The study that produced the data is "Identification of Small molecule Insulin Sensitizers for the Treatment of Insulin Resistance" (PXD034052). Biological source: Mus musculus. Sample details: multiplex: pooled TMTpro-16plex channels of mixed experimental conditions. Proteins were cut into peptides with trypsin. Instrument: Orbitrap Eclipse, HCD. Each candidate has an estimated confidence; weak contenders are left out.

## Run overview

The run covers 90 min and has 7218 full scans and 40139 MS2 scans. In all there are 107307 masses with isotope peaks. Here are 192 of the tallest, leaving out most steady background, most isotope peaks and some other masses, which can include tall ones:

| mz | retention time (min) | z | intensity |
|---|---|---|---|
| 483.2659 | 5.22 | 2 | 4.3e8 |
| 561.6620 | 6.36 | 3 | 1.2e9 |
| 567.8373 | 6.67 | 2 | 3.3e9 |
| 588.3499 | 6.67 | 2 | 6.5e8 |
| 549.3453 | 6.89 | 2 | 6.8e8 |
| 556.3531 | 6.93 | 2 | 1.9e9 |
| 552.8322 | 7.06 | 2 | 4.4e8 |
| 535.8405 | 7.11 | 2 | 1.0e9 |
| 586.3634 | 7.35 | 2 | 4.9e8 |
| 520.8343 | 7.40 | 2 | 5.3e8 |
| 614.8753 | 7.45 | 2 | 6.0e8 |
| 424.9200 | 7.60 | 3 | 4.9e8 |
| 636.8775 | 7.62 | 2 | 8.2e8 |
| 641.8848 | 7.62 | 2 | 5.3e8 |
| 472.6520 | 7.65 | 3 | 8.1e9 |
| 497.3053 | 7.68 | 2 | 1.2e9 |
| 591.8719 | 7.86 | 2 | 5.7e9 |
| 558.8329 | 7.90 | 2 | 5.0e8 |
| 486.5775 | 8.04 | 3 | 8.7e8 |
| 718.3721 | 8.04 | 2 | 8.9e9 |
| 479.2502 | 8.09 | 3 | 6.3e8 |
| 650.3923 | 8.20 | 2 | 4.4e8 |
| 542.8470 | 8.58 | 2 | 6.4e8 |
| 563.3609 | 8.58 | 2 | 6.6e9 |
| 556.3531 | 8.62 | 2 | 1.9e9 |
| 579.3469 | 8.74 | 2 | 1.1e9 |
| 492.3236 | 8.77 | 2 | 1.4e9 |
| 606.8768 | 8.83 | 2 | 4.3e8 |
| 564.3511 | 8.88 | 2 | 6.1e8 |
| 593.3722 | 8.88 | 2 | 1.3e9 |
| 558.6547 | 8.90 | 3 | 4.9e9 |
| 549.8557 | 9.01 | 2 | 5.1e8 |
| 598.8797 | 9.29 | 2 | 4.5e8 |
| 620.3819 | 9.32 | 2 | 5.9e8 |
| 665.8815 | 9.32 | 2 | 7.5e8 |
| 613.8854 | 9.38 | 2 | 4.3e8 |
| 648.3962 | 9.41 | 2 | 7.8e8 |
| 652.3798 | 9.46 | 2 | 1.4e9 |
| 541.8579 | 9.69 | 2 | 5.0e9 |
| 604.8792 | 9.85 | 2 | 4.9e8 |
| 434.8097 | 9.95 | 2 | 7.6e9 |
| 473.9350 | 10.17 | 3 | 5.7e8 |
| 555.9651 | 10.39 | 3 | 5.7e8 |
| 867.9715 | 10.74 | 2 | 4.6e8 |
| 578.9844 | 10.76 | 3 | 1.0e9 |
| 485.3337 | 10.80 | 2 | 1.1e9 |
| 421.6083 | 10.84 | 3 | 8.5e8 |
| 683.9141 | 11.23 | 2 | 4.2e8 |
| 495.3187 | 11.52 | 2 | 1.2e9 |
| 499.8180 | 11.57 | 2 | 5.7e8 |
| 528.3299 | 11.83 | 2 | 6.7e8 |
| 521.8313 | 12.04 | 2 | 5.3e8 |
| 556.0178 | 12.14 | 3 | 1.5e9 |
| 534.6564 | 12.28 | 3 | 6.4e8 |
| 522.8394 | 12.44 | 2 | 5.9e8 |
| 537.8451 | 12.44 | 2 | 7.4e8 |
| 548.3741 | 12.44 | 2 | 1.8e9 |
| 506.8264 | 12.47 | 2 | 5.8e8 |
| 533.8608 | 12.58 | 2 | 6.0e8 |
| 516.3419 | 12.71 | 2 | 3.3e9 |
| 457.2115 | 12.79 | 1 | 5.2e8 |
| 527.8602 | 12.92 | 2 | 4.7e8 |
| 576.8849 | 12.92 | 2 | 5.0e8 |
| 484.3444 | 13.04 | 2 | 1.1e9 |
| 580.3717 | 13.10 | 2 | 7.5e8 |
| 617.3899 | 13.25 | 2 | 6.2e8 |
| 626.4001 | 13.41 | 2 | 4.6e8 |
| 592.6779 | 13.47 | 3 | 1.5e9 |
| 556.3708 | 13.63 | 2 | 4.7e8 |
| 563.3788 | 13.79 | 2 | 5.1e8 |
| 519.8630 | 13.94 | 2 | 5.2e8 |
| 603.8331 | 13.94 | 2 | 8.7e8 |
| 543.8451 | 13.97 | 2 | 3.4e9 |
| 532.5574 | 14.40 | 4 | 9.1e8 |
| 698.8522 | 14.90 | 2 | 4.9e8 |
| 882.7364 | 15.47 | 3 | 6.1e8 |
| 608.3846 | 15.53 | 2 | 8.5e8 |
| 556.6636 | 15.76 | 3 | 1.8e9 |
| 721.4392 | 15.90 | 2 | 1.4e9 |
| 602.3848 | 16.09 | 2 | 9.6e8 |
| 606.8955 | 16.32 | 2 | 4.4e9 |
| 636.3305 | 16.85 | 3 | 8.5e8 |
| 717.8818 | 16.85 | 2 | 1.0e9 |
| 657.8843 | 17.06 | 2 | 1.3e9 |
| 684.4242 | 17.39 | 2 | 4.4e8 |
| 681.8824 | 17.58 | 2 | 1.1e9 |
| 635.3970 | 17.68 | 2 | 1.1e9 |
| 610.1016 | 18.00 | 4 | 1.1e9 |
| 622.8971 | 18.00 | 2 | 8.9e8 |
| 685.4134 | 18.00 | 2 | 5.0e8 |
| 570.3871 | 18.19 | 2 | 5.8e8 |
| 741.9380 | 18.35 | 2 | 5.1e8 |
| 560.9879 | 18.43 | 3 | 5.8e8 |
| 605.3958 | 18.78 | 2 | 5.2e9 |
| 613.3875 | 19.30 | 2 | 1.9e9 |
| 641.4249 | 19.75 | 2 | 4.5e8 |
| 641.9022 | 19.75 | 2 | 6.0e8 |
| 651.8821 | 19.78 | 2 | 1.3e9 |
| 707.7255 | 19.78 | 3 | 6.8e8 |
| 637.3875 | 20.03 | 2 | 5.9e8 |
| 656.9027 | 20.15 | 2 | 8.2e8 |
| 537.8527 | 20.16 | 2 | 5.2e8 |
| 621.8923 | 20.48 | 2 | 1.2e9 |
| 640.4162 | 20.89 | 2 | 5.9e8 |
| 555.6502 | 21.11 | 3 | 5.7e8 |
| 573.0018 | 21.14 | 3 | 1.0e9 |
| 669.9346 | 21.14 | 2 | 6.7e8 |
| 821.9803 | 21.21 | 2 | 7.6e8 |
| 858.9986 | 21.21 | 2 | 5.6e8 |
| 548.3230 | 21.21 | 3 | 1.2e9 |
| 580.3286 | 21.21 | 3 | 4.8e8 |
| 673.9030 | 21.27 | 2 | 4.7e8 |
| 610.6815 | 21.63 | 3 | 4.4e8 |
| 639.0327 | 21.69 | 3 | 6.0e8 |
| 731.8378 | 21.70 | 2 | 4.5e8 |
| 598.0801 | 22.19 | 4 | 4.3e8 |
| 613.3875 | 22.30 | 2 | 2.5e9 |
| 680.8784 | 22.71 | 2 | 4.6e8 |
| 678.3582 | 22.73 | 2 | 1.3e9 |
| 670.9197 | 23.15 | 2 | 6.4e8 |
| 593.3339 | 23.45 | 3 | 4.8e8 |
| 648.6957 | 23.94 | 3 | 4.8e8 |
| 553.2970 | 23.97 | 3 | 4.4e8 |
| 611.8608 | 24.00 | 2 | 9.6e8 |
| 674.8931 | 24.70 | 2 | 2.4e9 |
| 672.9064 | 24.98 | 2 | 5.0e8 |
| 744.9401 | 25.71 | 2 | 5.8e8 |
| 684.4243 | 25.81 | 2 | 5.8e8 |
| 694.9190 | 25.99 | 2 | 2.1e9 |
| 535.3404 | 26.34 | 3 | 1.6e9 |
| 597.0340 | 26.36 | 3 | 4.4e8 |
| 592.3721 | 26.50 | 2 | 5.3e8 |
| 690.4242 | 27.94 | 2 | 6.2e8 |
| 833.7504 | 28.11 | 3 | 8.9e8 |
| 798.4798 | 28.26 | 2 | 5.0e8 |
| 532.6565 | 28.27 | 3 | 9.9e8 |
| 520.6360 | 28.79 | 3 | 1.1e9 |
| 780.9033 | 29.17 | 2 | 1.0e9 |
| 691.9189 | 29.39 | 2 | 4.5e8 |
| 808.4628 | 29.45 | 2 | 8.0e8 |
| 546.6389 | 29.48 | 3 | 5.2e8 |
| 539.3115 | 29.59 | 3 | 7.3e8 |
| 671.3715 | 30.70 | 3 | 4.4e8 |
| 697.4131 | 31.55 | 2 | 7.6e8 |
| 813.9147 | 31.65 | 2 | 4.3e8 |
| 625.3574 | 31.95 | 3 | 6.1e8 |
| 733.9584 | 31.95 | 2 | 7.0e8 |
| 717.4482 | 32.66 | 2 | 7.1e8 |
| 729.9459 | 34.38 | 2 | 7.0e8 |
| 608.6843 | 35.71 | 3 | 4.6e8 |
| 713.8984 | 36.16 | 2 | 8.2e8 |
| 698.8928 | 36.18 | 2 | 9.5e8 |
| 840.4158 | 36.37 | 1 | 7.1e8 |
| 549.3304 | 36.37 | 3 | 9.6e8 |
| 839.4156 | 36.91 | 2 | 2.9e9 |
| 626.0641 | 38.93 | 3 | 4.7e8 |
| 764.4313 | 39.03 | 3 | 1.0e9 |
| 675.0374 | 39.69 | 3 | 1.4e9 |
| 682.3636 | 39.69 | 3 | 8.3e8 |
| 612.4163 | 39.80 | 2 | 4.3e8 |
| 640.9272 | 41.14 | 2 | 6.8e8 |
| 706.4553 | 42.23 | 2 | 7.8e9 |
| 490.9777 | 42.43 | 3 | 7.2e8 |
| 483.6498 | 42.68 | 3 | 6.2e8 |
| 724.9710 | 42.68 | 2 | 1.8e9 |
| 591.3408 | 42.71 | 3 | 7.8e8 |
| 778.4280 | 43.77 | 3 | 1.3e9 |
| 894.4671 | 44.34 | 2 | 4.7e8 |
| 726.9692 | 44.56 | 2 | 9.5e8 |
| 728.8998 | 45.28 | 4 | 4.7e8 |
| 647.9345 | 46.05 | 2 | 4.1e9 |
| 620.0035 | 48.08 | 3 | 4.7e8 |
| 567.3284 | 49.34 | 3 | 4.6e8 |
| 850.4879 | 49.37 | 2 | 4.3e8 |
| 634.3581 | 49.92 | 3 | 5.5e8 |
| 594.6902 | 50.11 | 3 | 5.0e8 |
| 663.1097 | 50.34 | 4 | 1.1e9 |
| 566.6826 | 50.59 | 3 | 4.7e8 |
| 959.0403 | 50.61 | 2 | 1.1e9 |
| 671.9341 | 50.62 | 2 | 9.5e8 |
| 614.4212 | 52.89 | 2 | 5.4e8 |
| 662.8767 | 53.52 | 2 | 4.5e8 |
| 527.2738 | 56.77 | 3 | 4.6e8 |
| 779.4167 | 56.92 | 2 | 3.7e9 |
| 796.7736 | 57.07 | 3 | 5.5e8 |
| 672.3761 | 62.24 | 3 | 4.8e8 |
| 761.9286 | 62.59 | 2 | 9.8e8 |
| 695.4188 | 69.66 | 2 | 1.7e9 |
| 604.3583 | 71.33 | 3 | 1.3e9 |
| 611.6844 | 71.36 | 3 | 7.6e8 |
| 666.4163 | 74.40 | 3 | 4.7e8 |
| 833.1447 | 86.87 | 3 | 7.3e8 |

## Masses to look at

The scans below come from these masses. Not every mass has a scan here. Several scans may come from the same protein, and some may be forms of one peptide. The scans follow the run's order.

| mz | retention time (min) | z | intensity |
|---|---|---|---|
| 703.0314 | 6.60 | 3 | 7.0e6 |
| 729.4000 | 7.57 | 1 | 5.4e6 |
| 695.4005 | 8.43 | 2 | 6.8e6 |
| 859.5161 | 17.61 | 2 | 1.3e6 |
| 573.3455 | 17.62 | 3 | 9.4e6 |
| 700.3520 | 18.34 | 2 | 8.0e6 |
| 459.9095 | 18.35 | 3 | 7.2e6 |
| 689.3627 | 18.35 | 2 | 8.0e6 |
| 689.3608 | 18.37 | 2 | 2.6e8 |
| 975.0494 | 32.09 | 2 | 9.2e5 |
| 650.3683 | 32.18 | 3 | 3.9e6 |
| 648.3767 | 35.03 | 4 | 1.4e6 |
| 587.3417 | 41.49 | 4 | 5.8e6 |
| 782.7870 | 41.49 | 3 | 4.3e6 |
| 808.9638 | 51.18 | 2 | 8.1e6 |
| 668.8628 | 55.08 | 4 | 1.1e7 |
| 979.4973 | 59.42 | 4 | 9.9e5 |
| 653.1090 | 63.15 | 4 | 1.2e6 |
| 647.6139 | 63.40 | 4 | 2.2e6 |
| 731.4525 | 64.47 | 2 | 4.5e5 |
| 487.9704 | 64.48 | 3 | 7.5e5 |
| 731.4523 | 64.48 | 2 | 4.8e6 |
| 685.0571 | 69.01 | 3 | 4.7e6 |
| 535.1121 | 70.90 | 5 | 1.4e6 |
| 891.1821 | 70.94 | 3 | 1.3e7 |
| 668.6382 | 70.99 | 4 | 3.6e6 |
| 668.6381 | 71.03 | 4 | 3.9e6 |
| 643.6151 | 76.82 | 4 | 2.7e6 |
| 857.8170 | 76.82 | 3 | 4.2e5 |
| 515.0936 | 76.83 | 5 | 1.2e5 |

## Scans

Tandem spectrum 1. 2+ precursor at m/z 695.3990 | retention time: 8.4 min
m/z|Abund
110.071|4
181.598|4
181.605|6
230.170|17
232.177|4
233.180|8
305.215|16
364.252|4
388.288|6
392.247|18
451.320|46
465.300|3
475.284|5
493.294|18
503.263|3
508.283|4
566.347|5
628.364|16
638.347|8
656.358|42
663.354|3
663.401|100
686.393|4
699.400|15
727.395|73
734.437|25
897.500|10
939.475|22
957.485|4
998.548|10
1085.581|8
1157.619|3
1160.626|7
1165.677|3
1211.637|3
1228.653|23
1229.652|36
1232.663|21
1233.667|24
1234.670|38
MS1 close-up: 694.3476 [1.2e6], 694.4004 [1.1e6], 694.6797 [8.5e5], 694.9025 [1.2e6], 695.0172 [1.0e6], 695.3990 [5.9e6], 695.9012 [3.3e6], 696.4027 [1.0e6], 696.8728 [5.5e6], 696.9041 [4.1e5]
Top hit: [+304.2071]-STYAPDK[+304.2071] - more likely than not, 75%
Assigned peaks:
305.215,intact tag
364.252,a1
392.247,b1
451.320,y1
465.300,a2
475.284,b2-H2O
493.294,b2
566.347,y2
628.364,a3
638.347,b3-H2O
656.358,b3
663.401,y3
686.393,precursor-H2O++
699.400,a4
727.395,b4
734.437,y4
897.500,y5
939.475,b6
998.548,y6

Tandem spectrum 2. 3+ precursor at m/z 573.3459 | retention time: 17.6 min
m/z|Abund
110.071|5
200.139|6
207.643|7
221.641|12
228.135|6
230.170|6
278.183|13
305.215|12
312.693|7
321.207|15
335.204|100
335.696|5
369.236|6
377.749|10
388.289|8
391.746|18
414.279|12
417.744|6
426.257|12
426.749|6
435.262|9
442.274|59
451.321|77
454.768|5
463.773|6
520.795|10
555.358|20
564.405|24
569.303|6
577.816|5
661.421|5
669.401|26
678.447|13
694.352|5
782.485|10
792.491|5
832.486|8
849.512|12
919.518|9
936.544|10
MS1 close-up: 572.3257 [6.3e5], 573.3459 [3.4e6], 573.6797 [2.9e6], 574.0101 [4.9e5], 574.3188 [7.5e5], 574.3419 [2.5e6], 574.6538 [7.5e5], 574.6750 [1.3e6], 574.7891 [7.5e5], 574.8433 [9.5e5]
Top hit: [+304.2071]-HLNLSGNNLK[+304.2071] - almost certain, 99%
Assigned peaks:
110.071,H immonium
200.139,internal-LN-CO
221.641,b1++
228.135,internal-LN
278.183,b2++
305.215,intact tag
335.204,b3++
391.746,b4++
414.279,a1
426.257,b5-H2O++
426.749,b5-NH3++
435.262,b5++
442.274,b1
451.321,y1
454.768,b6-H2O++
463.773,b6++
520.795,b7++
555.358,b2
564.405,y2
569.303,b8-NH3++
577.816,b8++
661.421,y3-NH3
669.401,b3
678.447,y3
782.485,b4
792.491,y4
832.486,y5-NH3
849.512,y5
919.518,y6-NH3
936.544,y6

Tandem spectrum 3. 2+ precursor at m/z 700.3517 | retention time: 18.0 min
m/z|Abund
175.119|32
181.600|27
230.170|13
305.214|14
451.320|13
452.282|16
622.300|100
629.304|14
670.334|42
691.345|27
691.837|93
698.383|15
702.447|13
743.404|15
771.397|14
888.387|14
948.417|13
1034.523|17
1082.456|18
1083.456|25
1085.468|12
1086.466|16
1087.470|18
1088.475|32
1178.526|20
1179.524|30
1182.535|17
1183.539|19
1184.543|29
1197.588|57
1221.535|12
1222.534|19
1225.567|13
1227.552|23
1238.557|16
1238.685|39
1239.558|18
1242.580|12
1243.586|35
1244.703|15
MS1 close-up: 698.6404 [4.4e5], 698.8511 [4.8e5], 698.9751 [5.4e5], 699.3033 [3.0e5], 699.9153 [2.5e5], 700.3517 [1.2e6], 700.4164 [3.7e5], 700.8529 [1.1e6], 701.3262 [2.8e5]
Top hit: [+304.2071]-FPAEQYYR + a sodium ion in place of a proton (+21.982 Da) (site open) - less likely, 35%
Assigned peaks:
175.119,y1
305.214,intact tag
452.282,b1
629.304,y4
691.345,precursor-H2O++
691.837,precursor-NH3++
743.404,a4
771.397,b4
948.417,y7

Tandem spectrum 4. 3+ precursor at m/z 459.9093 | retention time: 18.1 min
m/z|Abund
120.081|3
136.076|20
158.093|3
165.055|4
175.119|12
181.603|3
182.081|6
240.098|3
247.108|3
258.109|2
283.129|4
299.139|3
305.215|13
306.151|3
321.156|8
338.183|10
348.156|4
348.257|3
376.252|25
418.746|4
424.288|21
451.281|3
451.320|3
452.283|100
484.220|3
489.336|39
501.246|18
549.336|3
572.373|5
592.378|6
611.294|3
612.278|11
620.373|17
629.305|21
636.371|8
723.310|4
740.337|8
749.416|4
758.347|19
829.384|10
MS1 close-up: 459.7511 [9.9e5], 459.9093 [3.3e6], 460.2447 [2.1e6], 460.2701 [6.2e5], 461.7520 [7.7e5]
Top hit: [+304.2071]-FPAEQYYR - almost certain, 99%
Assigned peaks:
120.081,F immonium
136.076,Y immonium
158.093,y1-NH3
175.119,y1
240.098,internal-EQ-H2O
258.109,internal-EQ
305.215,intact tag
321.156,y2-NH3
338.183,y2
424.288,a1
452.283,b1
484.220,y3-NH3
501.246,y3
549.336,b2
592.378,a3
611.294,y4-H2O
612.278,y4-NH3
620.373,b3
629.305,y4
740.337,y5-H2O
749.416,b4
758.347,y5
829.384,y6

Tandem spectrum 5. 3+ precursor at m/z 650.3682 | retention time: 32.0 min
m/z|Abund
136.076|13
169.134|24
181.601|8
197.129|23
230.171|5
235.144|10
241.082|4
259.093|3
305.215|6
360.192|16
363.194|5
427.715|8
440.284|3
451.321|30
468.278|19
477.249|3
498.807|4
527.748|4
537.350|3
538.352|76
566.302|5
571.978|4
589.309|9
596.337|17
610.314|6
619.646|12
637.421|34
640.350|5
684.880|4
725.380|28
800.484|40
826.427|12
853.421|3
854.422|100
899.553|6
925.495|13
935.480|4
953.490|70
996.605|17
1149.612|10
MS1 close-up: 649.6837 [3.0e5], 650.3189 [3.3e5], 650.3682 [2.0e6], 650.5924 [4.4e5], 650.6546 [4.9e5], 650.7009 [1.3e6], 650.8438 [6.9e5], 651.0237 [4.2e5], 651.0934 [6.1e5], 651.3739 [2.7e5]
Top hit: [+304.2071]-YQEEVPVYVSK[+304.2071] - almost certain, 99%
Assigned peaks:
136.076,Y immonium
169.134,internal-VP-CO
197.129,internal-VP
241.082,internal-EE-H2O
259.093,internal-EE
305.215,intact tag
360.192,internal-PVY
440.284,a1
451.321,y1
468.278,b1
498.807,y6++
538.352,y2
596.337,b2
637.421,y3
725.380,b3
800.484,y4
826.427,a4
854.422,b4
899.553,y5
925.495,a5
935.480,b5-H2O
953.490,b5
996.605,y6
1149.612,b7

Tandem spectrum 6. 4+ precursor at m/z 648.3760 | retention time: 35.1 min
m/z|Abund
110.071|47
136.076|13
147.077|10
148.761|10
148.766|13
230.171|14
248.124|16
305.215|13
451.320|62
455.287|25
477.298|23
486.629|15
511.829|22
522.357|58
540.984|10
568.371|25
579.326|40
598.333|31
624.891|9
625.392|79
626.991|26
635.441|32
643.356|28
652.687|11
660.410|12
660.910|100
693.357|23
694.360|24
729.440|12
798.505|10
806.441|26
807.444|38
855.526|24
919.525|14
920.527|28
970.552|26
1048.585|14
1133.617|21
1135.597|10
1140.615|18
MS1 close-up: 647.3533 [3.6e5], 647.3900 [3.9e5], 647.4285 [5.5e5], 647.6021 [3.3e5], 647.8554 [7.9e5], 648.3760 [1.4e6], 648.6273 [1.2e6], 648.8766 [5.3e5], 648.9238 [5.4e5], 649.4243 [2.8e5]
Top hit: [+304.2071]-K[+304.2071]GDLLNAHYDGYLAK[+304.2071] - almost certain, 99%
Assigned peaks:
110.071,H immonium
136.076,Y immonium
305.215,intact tag
451.320,y1
455.287,b3++
486.629,b8+++
511.829,b4++
522.357,y2
540.984,b9+++
568.371,b5++
579.326,b10+++
598.333,b11+++
625.392,b6++
635.441,y3
652.687,b12+++
660.910,b7++
729.440,b8++
798.505,y4
855.526,y5
970.552,y6
1133.617,y7

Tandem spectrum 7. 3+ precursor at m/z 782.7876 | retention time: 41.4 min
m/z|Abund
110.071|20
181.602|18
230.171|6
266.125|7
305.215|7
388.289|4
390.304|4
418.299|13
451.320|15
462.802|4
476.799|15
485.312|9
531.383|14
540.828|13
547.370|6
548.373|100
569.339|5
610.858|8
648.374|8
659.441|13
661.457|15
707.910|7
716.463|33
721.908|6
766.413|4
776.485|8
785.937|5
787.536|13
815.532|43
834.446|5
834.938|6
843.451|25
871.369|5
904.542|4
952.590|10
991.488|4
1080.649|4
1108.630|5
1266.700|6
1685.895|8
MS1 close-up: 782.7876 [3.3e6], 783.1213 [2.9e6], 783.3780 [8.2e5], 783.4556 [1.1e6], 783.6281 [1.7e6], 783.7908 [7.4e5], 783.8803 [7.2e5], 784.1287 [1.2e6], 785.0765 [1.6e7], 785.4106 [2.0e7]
Top hit: [+304.2071]-LLQGVHQGTGFQDIPK[+304.2071] - almost certain, 99%
Assigned peaks:
110.071,H immonium
266.125,internal-HQ
305.215,intact tag
390.304,a1
418.299,b1
451.320,y1
476.799,b6++
531.383,b2
540.828,b7++
548.373,y2
569.339,b8++
610.858,b9-H2O++
648.374,b10++
659.441,b3
661.457,y3
716.463,b4
721.908,b11++
766.413,y11++
776.485,y4
785.937,b12++
787.536,a5
815.532,b5
834.446,b13-H2O++
834.938,b13-NH3++
843.451,b13++
904.542,y5
952.590,b6
1080.649,b7
1108.630,y7
1266.700,y9
1685.895,b13

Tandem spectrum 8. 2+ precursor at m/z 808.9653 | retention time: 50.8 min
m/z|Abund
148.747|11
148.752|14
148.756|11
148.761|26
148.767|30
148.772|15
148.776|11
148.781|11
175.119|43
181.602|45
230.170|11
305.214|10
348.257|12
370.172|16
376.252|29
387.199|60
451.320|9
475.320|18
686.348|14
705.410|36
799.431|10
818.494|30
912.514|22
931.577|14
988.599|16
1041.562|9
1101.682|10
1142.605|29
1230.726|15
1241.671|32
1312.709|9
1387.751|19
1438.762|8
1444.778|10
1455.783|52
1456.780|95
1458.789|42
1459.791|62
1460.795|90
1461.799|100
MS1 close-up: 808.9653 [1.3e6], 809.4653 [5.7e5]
Top hit: [+304.2071]-AVTEILGIEPDR - almost certain, 99%
Assigned peaks:
175.119,y1
305.214,intact tag
348.257,a1
370.172,y3-NH3
376.252,b1
387.199,y3
475.320,b2
686.348,y6
705.410,b4
799.431,y7
818.494,b5
912.514,y8
931.577,b6
988.599,b7
1041.562,y9
1101.682,b8
1142.605,y10
1230.726,b9
1241.671,y11

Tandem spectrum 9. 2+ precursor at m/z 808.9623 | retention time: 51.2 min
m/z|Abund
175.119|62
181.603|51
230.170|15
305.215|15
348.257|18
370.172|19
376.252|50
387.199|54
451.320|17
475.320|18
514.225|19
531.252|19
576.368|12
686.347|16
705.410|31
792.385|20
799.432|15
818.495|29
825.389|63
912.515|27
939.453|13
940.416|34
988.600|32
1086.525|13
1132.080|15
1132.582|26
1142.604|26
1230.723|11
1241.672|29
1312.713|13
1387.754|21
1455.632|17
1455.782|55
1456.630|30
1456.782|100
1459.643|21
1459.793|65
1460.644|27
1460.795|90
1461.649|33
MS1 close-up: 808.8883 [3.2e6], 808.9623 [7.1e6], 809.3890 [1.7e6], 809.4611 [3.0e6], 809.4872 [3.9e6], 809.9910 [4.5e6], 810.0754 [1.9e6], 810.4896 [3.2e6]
Same precursor as scan 8 and at about the same time. The peaks in common include scan 8's b9, y1, y3, y6, y7, y8, y10 and y11.
Top hit: [+304.2071]-AVTEILGIEPDR - almost certain, 99%
Assigned peaks:
175.119,y1
305.215,intact tag
348.257,a1
370.172,y3-NH3
376.252,b1
387.199,y3
475.320,b2
576.368,b3
686.347,y6
705.410,b4
799.432,y7
818.495,b5
912.515,y8
988.600,b7
1142.604,y10
1230.723,b9
1241.672,y11

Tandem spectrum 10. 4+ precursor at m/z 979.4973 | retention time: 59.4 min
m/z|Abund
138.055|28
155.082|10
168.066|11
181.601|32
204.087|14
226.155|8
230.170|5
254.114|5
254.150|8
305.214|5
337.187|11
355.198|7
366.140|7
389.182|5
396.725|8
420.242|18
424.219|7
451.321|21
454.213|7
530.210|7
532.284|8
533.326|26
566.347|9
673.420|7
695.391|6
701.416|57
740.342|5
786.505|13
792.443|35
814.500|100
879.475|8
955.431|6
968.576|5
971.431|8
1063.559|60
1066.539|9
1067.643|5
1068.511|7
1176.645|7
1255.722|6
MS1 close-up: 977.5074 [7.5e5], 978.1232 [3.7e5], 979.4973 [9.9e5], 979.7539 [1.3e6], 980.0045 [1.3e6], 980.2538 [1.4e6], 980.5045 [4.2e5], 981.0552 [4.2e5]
Top hit: [+304.2071]-DLPAIPGVTSPTSDEPPMQASQSQLPSSPEDK[+304.2071] - highly likely, 90%
Assigned peaks:
155.082,internal-PG
254.150,internal-PGV
305.214,intact tag
355.198,internal-PGVT
396.725,y4++
420.242,b1
451.321,y1
454.213,internal-PPMQ
530.210,internal-PTSDE
532.284,y7++
533.326,b2
566.347,y2
673.420,a4
695.391,y3
701.416,b4
786.505,a5
792.443,y4
814.500,b5
879.475,y5
968.576,b7
1063.559,y7
1067.643,b8
1176.645,y8
1255.722,b10

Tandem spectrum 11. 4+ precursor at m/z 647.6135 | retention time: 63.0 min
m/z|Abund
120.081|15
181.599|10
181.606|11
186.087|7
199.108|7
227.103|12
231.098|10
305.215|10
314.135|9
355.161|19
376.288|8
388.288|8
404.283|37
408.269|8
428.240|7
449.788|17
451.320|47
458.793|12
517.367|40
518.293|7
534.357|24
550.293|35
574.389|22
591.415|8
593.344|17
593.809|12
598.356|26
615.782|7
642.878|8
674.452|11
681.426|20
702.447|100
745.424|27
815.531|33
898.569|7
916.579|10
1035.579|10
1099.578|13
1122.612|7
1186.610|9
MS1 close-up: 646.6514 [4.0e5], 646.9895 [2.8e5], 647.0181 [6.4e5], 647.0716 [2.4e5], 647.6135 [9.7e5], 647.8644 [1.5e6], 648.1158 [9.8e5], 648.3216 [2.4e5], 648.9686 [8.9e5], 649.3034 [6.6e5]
Top hit: [+304.2071]-VLGQLTETGVVSPEQFM[+15.9949]K[+304.2071] - almost certain, 99%
Assigned peaks:
120.081,F immonium
186.087,internal-GQ
199.108,internal-PE-CO
227.103,internal-PE
231.098,internal-TE
305.215,intact tag
314.135,internal-SPE
355.161,internal-PEQ
376.288,a1
404.283,b1
451.320,y1
517.367,b2
518.293,y6-CH4SO++
534.357,y2-CH4SO
550.293,y6++
574.389,b3
593.809,y7++
598.356,y2
674.452,a4
681.426,y3-CH4SO
702.447,b4
745.424,y3
815.531,b5
898.569,b6-H2O
916.579,b6
1035.579,y6-CH4SO
1099.578,y6
1122.612,y7-CH4SO
1186.610,y7

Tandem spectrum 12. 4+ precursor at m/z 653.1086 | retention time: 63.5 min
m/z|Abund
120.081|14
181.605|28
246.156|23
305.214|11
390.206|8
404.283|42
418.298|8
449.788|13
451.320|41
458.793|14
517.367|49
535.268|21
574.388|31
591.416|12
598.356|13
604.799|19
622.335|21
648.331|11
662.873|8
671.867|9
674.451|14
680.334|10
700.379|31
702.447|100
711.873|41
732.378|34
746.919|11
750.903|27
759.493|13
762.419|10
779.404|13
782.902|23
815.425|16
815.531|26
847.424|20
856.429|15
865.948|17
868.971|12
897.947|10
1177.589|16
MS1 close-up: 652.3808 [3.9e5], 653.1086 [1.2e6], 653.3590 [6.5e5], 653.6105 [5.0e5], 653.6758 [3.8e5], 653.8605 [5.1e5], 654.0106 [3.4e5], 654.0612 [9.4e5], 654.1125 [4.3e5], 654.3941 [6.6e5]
Against scan 11, the neutral mass is about 21.98 Da heavier. Recurring here: scan 11's b1, b2, b3, b4, b5, y1 and y2. Shifted by that mass, divided by the ion's charge: that scan's y7++ to 604.799.
Top hit: [+304.2071]-VLGQLTETGVVSPEQFM[+15.9949]K[+304.2071] and a sodium ion in place of a proton (+21.982 Da), position not fixed by the fragments - highly likely, 90%
Assigned peaks:
120.081,F immonium
305.214,intact tag
404.283,b1
451.320,y1
517.367,b2
574.388,b3
598.356,y2
604.799,y7++
674.451,a4
700.379,y10-CH4SO++
702.447,b4
732.378,y10++
750.903,y11-CH4SO++
782.902,y11++
815.425,y12-CH4SO++
815.531,b5
847.424,y12++
865.948,y13-CH4SO++
897.947,y13++

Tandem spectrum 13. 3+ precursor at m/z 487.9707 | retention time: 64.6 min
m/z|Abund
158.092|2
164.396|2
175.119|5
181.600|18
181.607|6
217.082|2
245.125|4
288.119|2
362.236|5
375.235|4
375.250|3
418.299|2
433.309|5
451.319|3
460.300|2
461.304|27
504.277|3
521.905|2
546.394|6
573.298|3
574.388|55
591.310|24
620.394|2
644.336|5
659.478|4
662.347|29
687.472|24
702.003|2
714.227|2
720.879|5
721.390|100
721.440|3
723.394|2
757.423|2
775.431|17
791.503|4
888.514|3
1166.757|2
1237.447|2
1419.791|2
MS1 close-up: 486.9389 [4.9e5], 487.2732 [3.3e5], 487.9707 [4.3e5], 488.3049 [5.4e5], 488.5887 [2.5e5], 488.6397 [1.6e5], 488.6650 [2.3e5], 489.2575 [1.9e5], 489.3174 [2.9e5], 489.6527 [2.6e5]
Top hit: [+304.2071]-GVLILASELSR - almost certain, 99%
Assigned peaks:
158.092,y1-NH3
175.119,y1
217.082,internal-SE
245.125,y2-NH3
288.119,internal-ASE
362.236,b1
375.235,y3
433.309,a2
461.304,b2
504.277,y4
546.394,a3
573.298,y5-H2O
574.388,b3
591.310,y5
644.336,y6-H2O
659.478,a4
662.347,y6
687.472,b4
757.423,y7-H2O
775.431,y7
888.514,y8

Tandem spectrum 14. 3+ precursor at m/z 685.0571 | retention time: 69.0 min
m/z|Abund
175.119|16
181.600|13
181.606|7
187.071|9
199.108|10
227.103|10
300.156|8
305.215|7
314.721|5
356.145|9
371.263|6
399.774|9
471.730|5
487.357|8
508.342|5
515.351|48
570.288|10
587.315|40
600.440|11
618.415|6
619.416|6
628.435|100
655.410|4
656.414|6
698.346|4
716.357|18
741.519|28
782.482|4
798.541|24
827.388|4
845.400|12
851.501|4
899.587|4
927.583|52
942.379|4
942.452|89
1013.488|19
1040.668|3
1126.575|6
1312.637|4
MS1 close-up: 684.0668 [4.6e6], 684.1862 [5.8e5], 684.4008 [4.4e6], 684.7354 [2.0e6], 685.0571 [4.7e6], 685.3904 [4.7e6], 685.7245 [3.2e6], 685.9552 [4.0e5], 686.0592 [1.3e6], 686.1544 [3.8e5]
Top hit: [+304.2071]-PLLIGELAPEEPSLDR - almost certain, 99%
Assigned peaks:
175.119,y1
187.071,internal-GE
199.108,internal-PE-CO
227.103,internal-PE
300.156,internal-IGE
305.215,intact tag
356.145,internal-PEE
471.730,y8++
487.357,a2
515.351,b2
570.288,y5-NH3
587.315,y5
600.440,a3
628.435,b3
698.346,y6-H2O
716.357,y6
741.519,b4
798.541,b5
827.388,y7-H2O
845.400,y7
899.587,a6
927.583,b6
942.452,y8
1013.488,y9
1040.668,b7
1126.575,y10
1312.637,y12

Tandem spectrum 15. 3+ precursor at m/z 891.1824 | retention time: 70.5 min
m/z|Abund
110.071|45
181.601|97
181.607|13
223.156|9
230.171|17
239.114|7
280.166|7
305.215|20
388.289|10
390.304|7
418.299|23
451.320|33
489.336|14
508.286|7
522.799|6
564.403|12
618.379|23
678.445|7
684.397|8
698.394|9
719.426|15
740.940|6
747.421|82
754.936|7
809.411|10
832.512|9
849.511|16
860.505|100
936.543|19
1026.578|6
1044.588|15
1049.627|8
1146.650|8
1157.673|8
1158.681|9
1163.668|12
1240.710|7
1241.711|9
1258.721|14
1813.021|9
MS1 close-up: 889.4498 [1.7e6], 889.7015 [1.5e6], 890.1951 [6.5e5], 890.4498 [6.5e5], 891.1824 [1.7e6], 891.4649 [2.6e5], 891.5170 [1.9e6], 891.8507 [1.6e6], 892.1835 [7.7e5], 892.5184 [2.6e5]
Relative to scan 2, this peptide measures about 953.51 Da heavier. Shared peaks include that scan's y1, y2, y3, y5 and y6. Moved by the same mass, divided by the ion's charge: scan 2's b1++ to 698.394 (b10++ here), b2++ to 754.936 (b11++ here).
Top hit: [+304.2071]-LAEELPSLTHLNLSGNNLK[+304.2071] - almost certain, 99%
Assigned peaks:
110.071,H immonium
239.114,internal-TH
305.215,intact tag
390.304,a1
418.299,b1
451.320,y1
489.336,b2
564.403,y2
618.379,b3
678.445,y3
698.394,b10++
719.426,a4
747.421,b4
754.936,b11++
832.512,a5
849.511,y5
860.505,b5
936.543,y6
1026.578,b7-H2O
1044.588,b7
1049.627,y7
1146.650,y8-NH3
1157.673,b8
1158.681,b8 isotope
1163.668,y8
1240.710,b9-H2O
1241.711,b9-H2O isotope
1258.721,b9

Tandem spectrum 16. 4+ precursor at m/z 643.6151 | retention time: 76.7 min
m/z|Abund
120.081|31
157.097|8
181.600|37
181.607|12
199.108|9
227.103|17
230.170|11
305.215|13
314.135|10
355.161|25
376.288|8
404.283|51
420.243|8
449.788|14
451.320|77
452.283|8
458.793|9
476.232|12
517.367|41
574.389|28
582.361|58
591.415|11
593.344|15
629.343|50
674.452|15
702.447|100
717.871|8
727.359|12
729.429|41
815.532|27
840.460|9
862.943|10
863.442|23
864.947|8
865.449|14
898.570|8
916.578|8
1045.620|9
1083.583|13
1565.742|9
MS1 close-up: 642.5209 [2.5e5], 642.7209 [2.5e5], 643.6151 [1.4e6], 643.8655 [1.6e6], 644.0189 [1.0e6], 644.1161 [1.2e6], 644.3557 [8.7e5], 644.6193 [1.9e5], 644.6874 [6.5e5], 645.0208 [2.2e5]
Relative to scan 11, this peptide measures about 15.99 Da lighter. Recurring here: scan 11's b1, b2, b3, b4, b5, b6 and y1. Moved by the same mass: scan 11's y2 to 582.361, y3 to 729.429, y6 to 1083.583.
Top hit: [+304.2071]-VLGQLTETGVVSPEQFMK[+304.2071] - almost certain, 99%
Assigned peaks:
120.081,F immonium
157.097,internal-GV
199.108,internal-PE-CO
227.103,internal-PE
305.215,intact tag
314.135,internal-SPE
355.161,internal-PEQ
376.288,a1
404.283,b1
451.320,y1
517.367,b2
574.389,b3
582.361,y2
674.452,a4
702.447,b4
729.429,y3
815.532,b5
840.460,y4-NH3
898.570,b6-H2O
916.578,b6
1045.620,b7
1083.583,y6

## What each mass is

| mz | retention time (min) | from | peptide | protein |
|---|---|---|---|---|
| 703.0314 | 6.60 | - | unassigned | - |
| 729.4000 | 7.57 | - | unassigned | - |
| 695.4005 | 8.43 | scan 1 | [+304.2071]-STYAPDK[+304.2071] (uncertain) | - |
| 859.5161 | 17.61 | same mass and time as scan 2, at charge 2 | [+304.2071]-HLNLSGNNLK[+304.2071] | Anp32b |
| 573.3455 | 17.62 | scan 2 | [+304.2071]-HLNLSGNNLK[+304.2071] | Anp32b |
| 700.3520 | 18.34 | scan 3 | [+304.2071]-FPAEQYYR plus a sodium ion in place of a proton (+21.982 Da), site not determined (only a guess) | Tsn, if the peptide is right |
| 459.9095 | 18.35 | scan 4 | [+304.2071]-FPAEQYYR | Tsn |
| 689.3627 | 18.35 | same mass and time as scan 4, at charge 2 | [+304.2071]-FPAEQYYR | Tsn |
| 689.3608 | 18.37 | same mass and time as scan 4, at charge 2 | [+304.2071]-FPAEQYYR | Tsn |
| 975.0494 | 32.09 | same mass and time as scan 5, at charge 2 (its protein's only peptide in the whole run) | [+304.2071]-YQEEVPVYVSK[+304.2071] | Zw10 (rests on one peptide) |
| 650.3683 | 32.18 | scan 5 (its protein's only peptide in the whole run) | [+304.2071]-YQEEVPVYVSK[+304.2071] | Zw10 (rests on one peptide) |
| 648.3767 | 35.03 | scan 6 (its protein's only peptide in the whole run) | [+304.2071]-K[+304.2071]GDLLNAHYDGYLAK[+304.2071] | Fkbp7 (rests on one peptide) |
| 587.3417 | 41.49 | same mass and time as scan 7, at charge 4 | [+304.2071]-LLQGVHQGTGFQDIPK[+304.2071] | Tsn |
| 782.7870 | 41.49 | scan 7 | [+304.2071]-LLQGVHQGTGFQDIPK[+304.2071] | Tsn |
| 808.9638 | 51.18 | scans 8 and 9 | [+304.2071]-AVTEILGIEPDR | Tsn |
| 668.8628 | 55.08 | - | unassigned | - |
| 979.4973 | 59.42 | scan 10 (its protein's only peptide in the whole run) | [+304.2071]-DLPAIPGVTSPTSDEPPMQASQSQLPSSPEDK[+304.2071] | Eif4ebp1 (rests on one peptide) |
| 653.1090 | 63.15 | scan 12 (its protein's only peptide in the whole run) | [+304.2071]-VLGQLTETGVVSPEQFM[+15.9949]K[+304.2071] plus a sodium ion in place of a proton (+21.982 Da), site not determined | Gnpnat1 (rests on one peptide) |
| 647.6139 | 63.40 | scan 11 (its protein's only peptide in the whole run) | [+304.2071]-VLGQLTETGVVSPEQFM[+15.9949]K[+304.2071] | Gnpnat1 (rests on one peptide) |
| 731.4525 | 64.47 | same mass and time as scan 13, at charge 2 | [+304.2071]-GVLILASELSR | Tsn |
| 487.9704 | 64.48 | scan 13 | [+304.2071]-GVLILASELSR | Tsn |
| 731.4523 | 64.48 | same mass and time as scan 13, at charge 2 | [+304.2071]-GVLILASELSR | Tsn |
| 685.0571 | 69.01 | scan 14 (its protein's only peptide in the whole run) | [+304.2071]-PLLIGELAPEEPSLDR | Fads2 (rests on one peptide) |
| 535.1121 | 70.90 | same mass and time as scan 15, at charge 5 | [+304.2071]-LAEELPSLTHLNLSGNNLK[+304.2071] | Anp32b |
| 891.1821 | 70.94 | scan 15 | [+304.2071]-LAEELPSLTHLNLSGNNLK[+304.2071] | Anp32b |
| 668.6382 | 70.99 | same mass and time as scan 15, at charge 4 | [+304.2071]-LAEELPSLTHLNLSGNNLK[+304.2071] | Anp32b |
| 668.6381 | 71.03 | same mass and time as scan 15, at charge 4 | [+304.2071]-LAEELPSLTHLNLSGNNLK[+304.2071] | Anp32b |
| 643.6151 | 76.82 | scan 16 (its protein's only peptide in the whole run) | [+304.2071]-VLGQLTETGVVSPEQFMK[+304.2071] | Gnpnat1 (rests on one peptide) |
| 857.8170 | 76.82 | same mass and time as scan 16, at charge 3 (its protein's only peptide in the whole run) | [+304.2071]-VLGQLTETGVVSPEQFMK[+304.2071] | Gnpnat1 (rests on one peptide) |
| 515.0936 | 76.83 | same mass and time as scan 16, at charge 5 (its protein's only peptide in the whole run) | [+304.2071]-VLGQLTETGVVSPEQFMK[+304.2071] | Gnpnat1 (rests on one peptide) |

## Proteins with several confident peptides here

- Scans 2 and 15: 2 peptides of Acidic leucine-rich nuclear phosphoprotein 32 family member B (Anp32b, Q9EST5). These scans cover residues 83-101 of its 272 residues.
- Scans 4, 7, 8, 9 and 13: 4 peptides of Translin (Tsn, Q62348). These scans cover residues 41-56, 79-86, 118-129 and 143-153 of its 228 residues. Scan 3 may belong here too.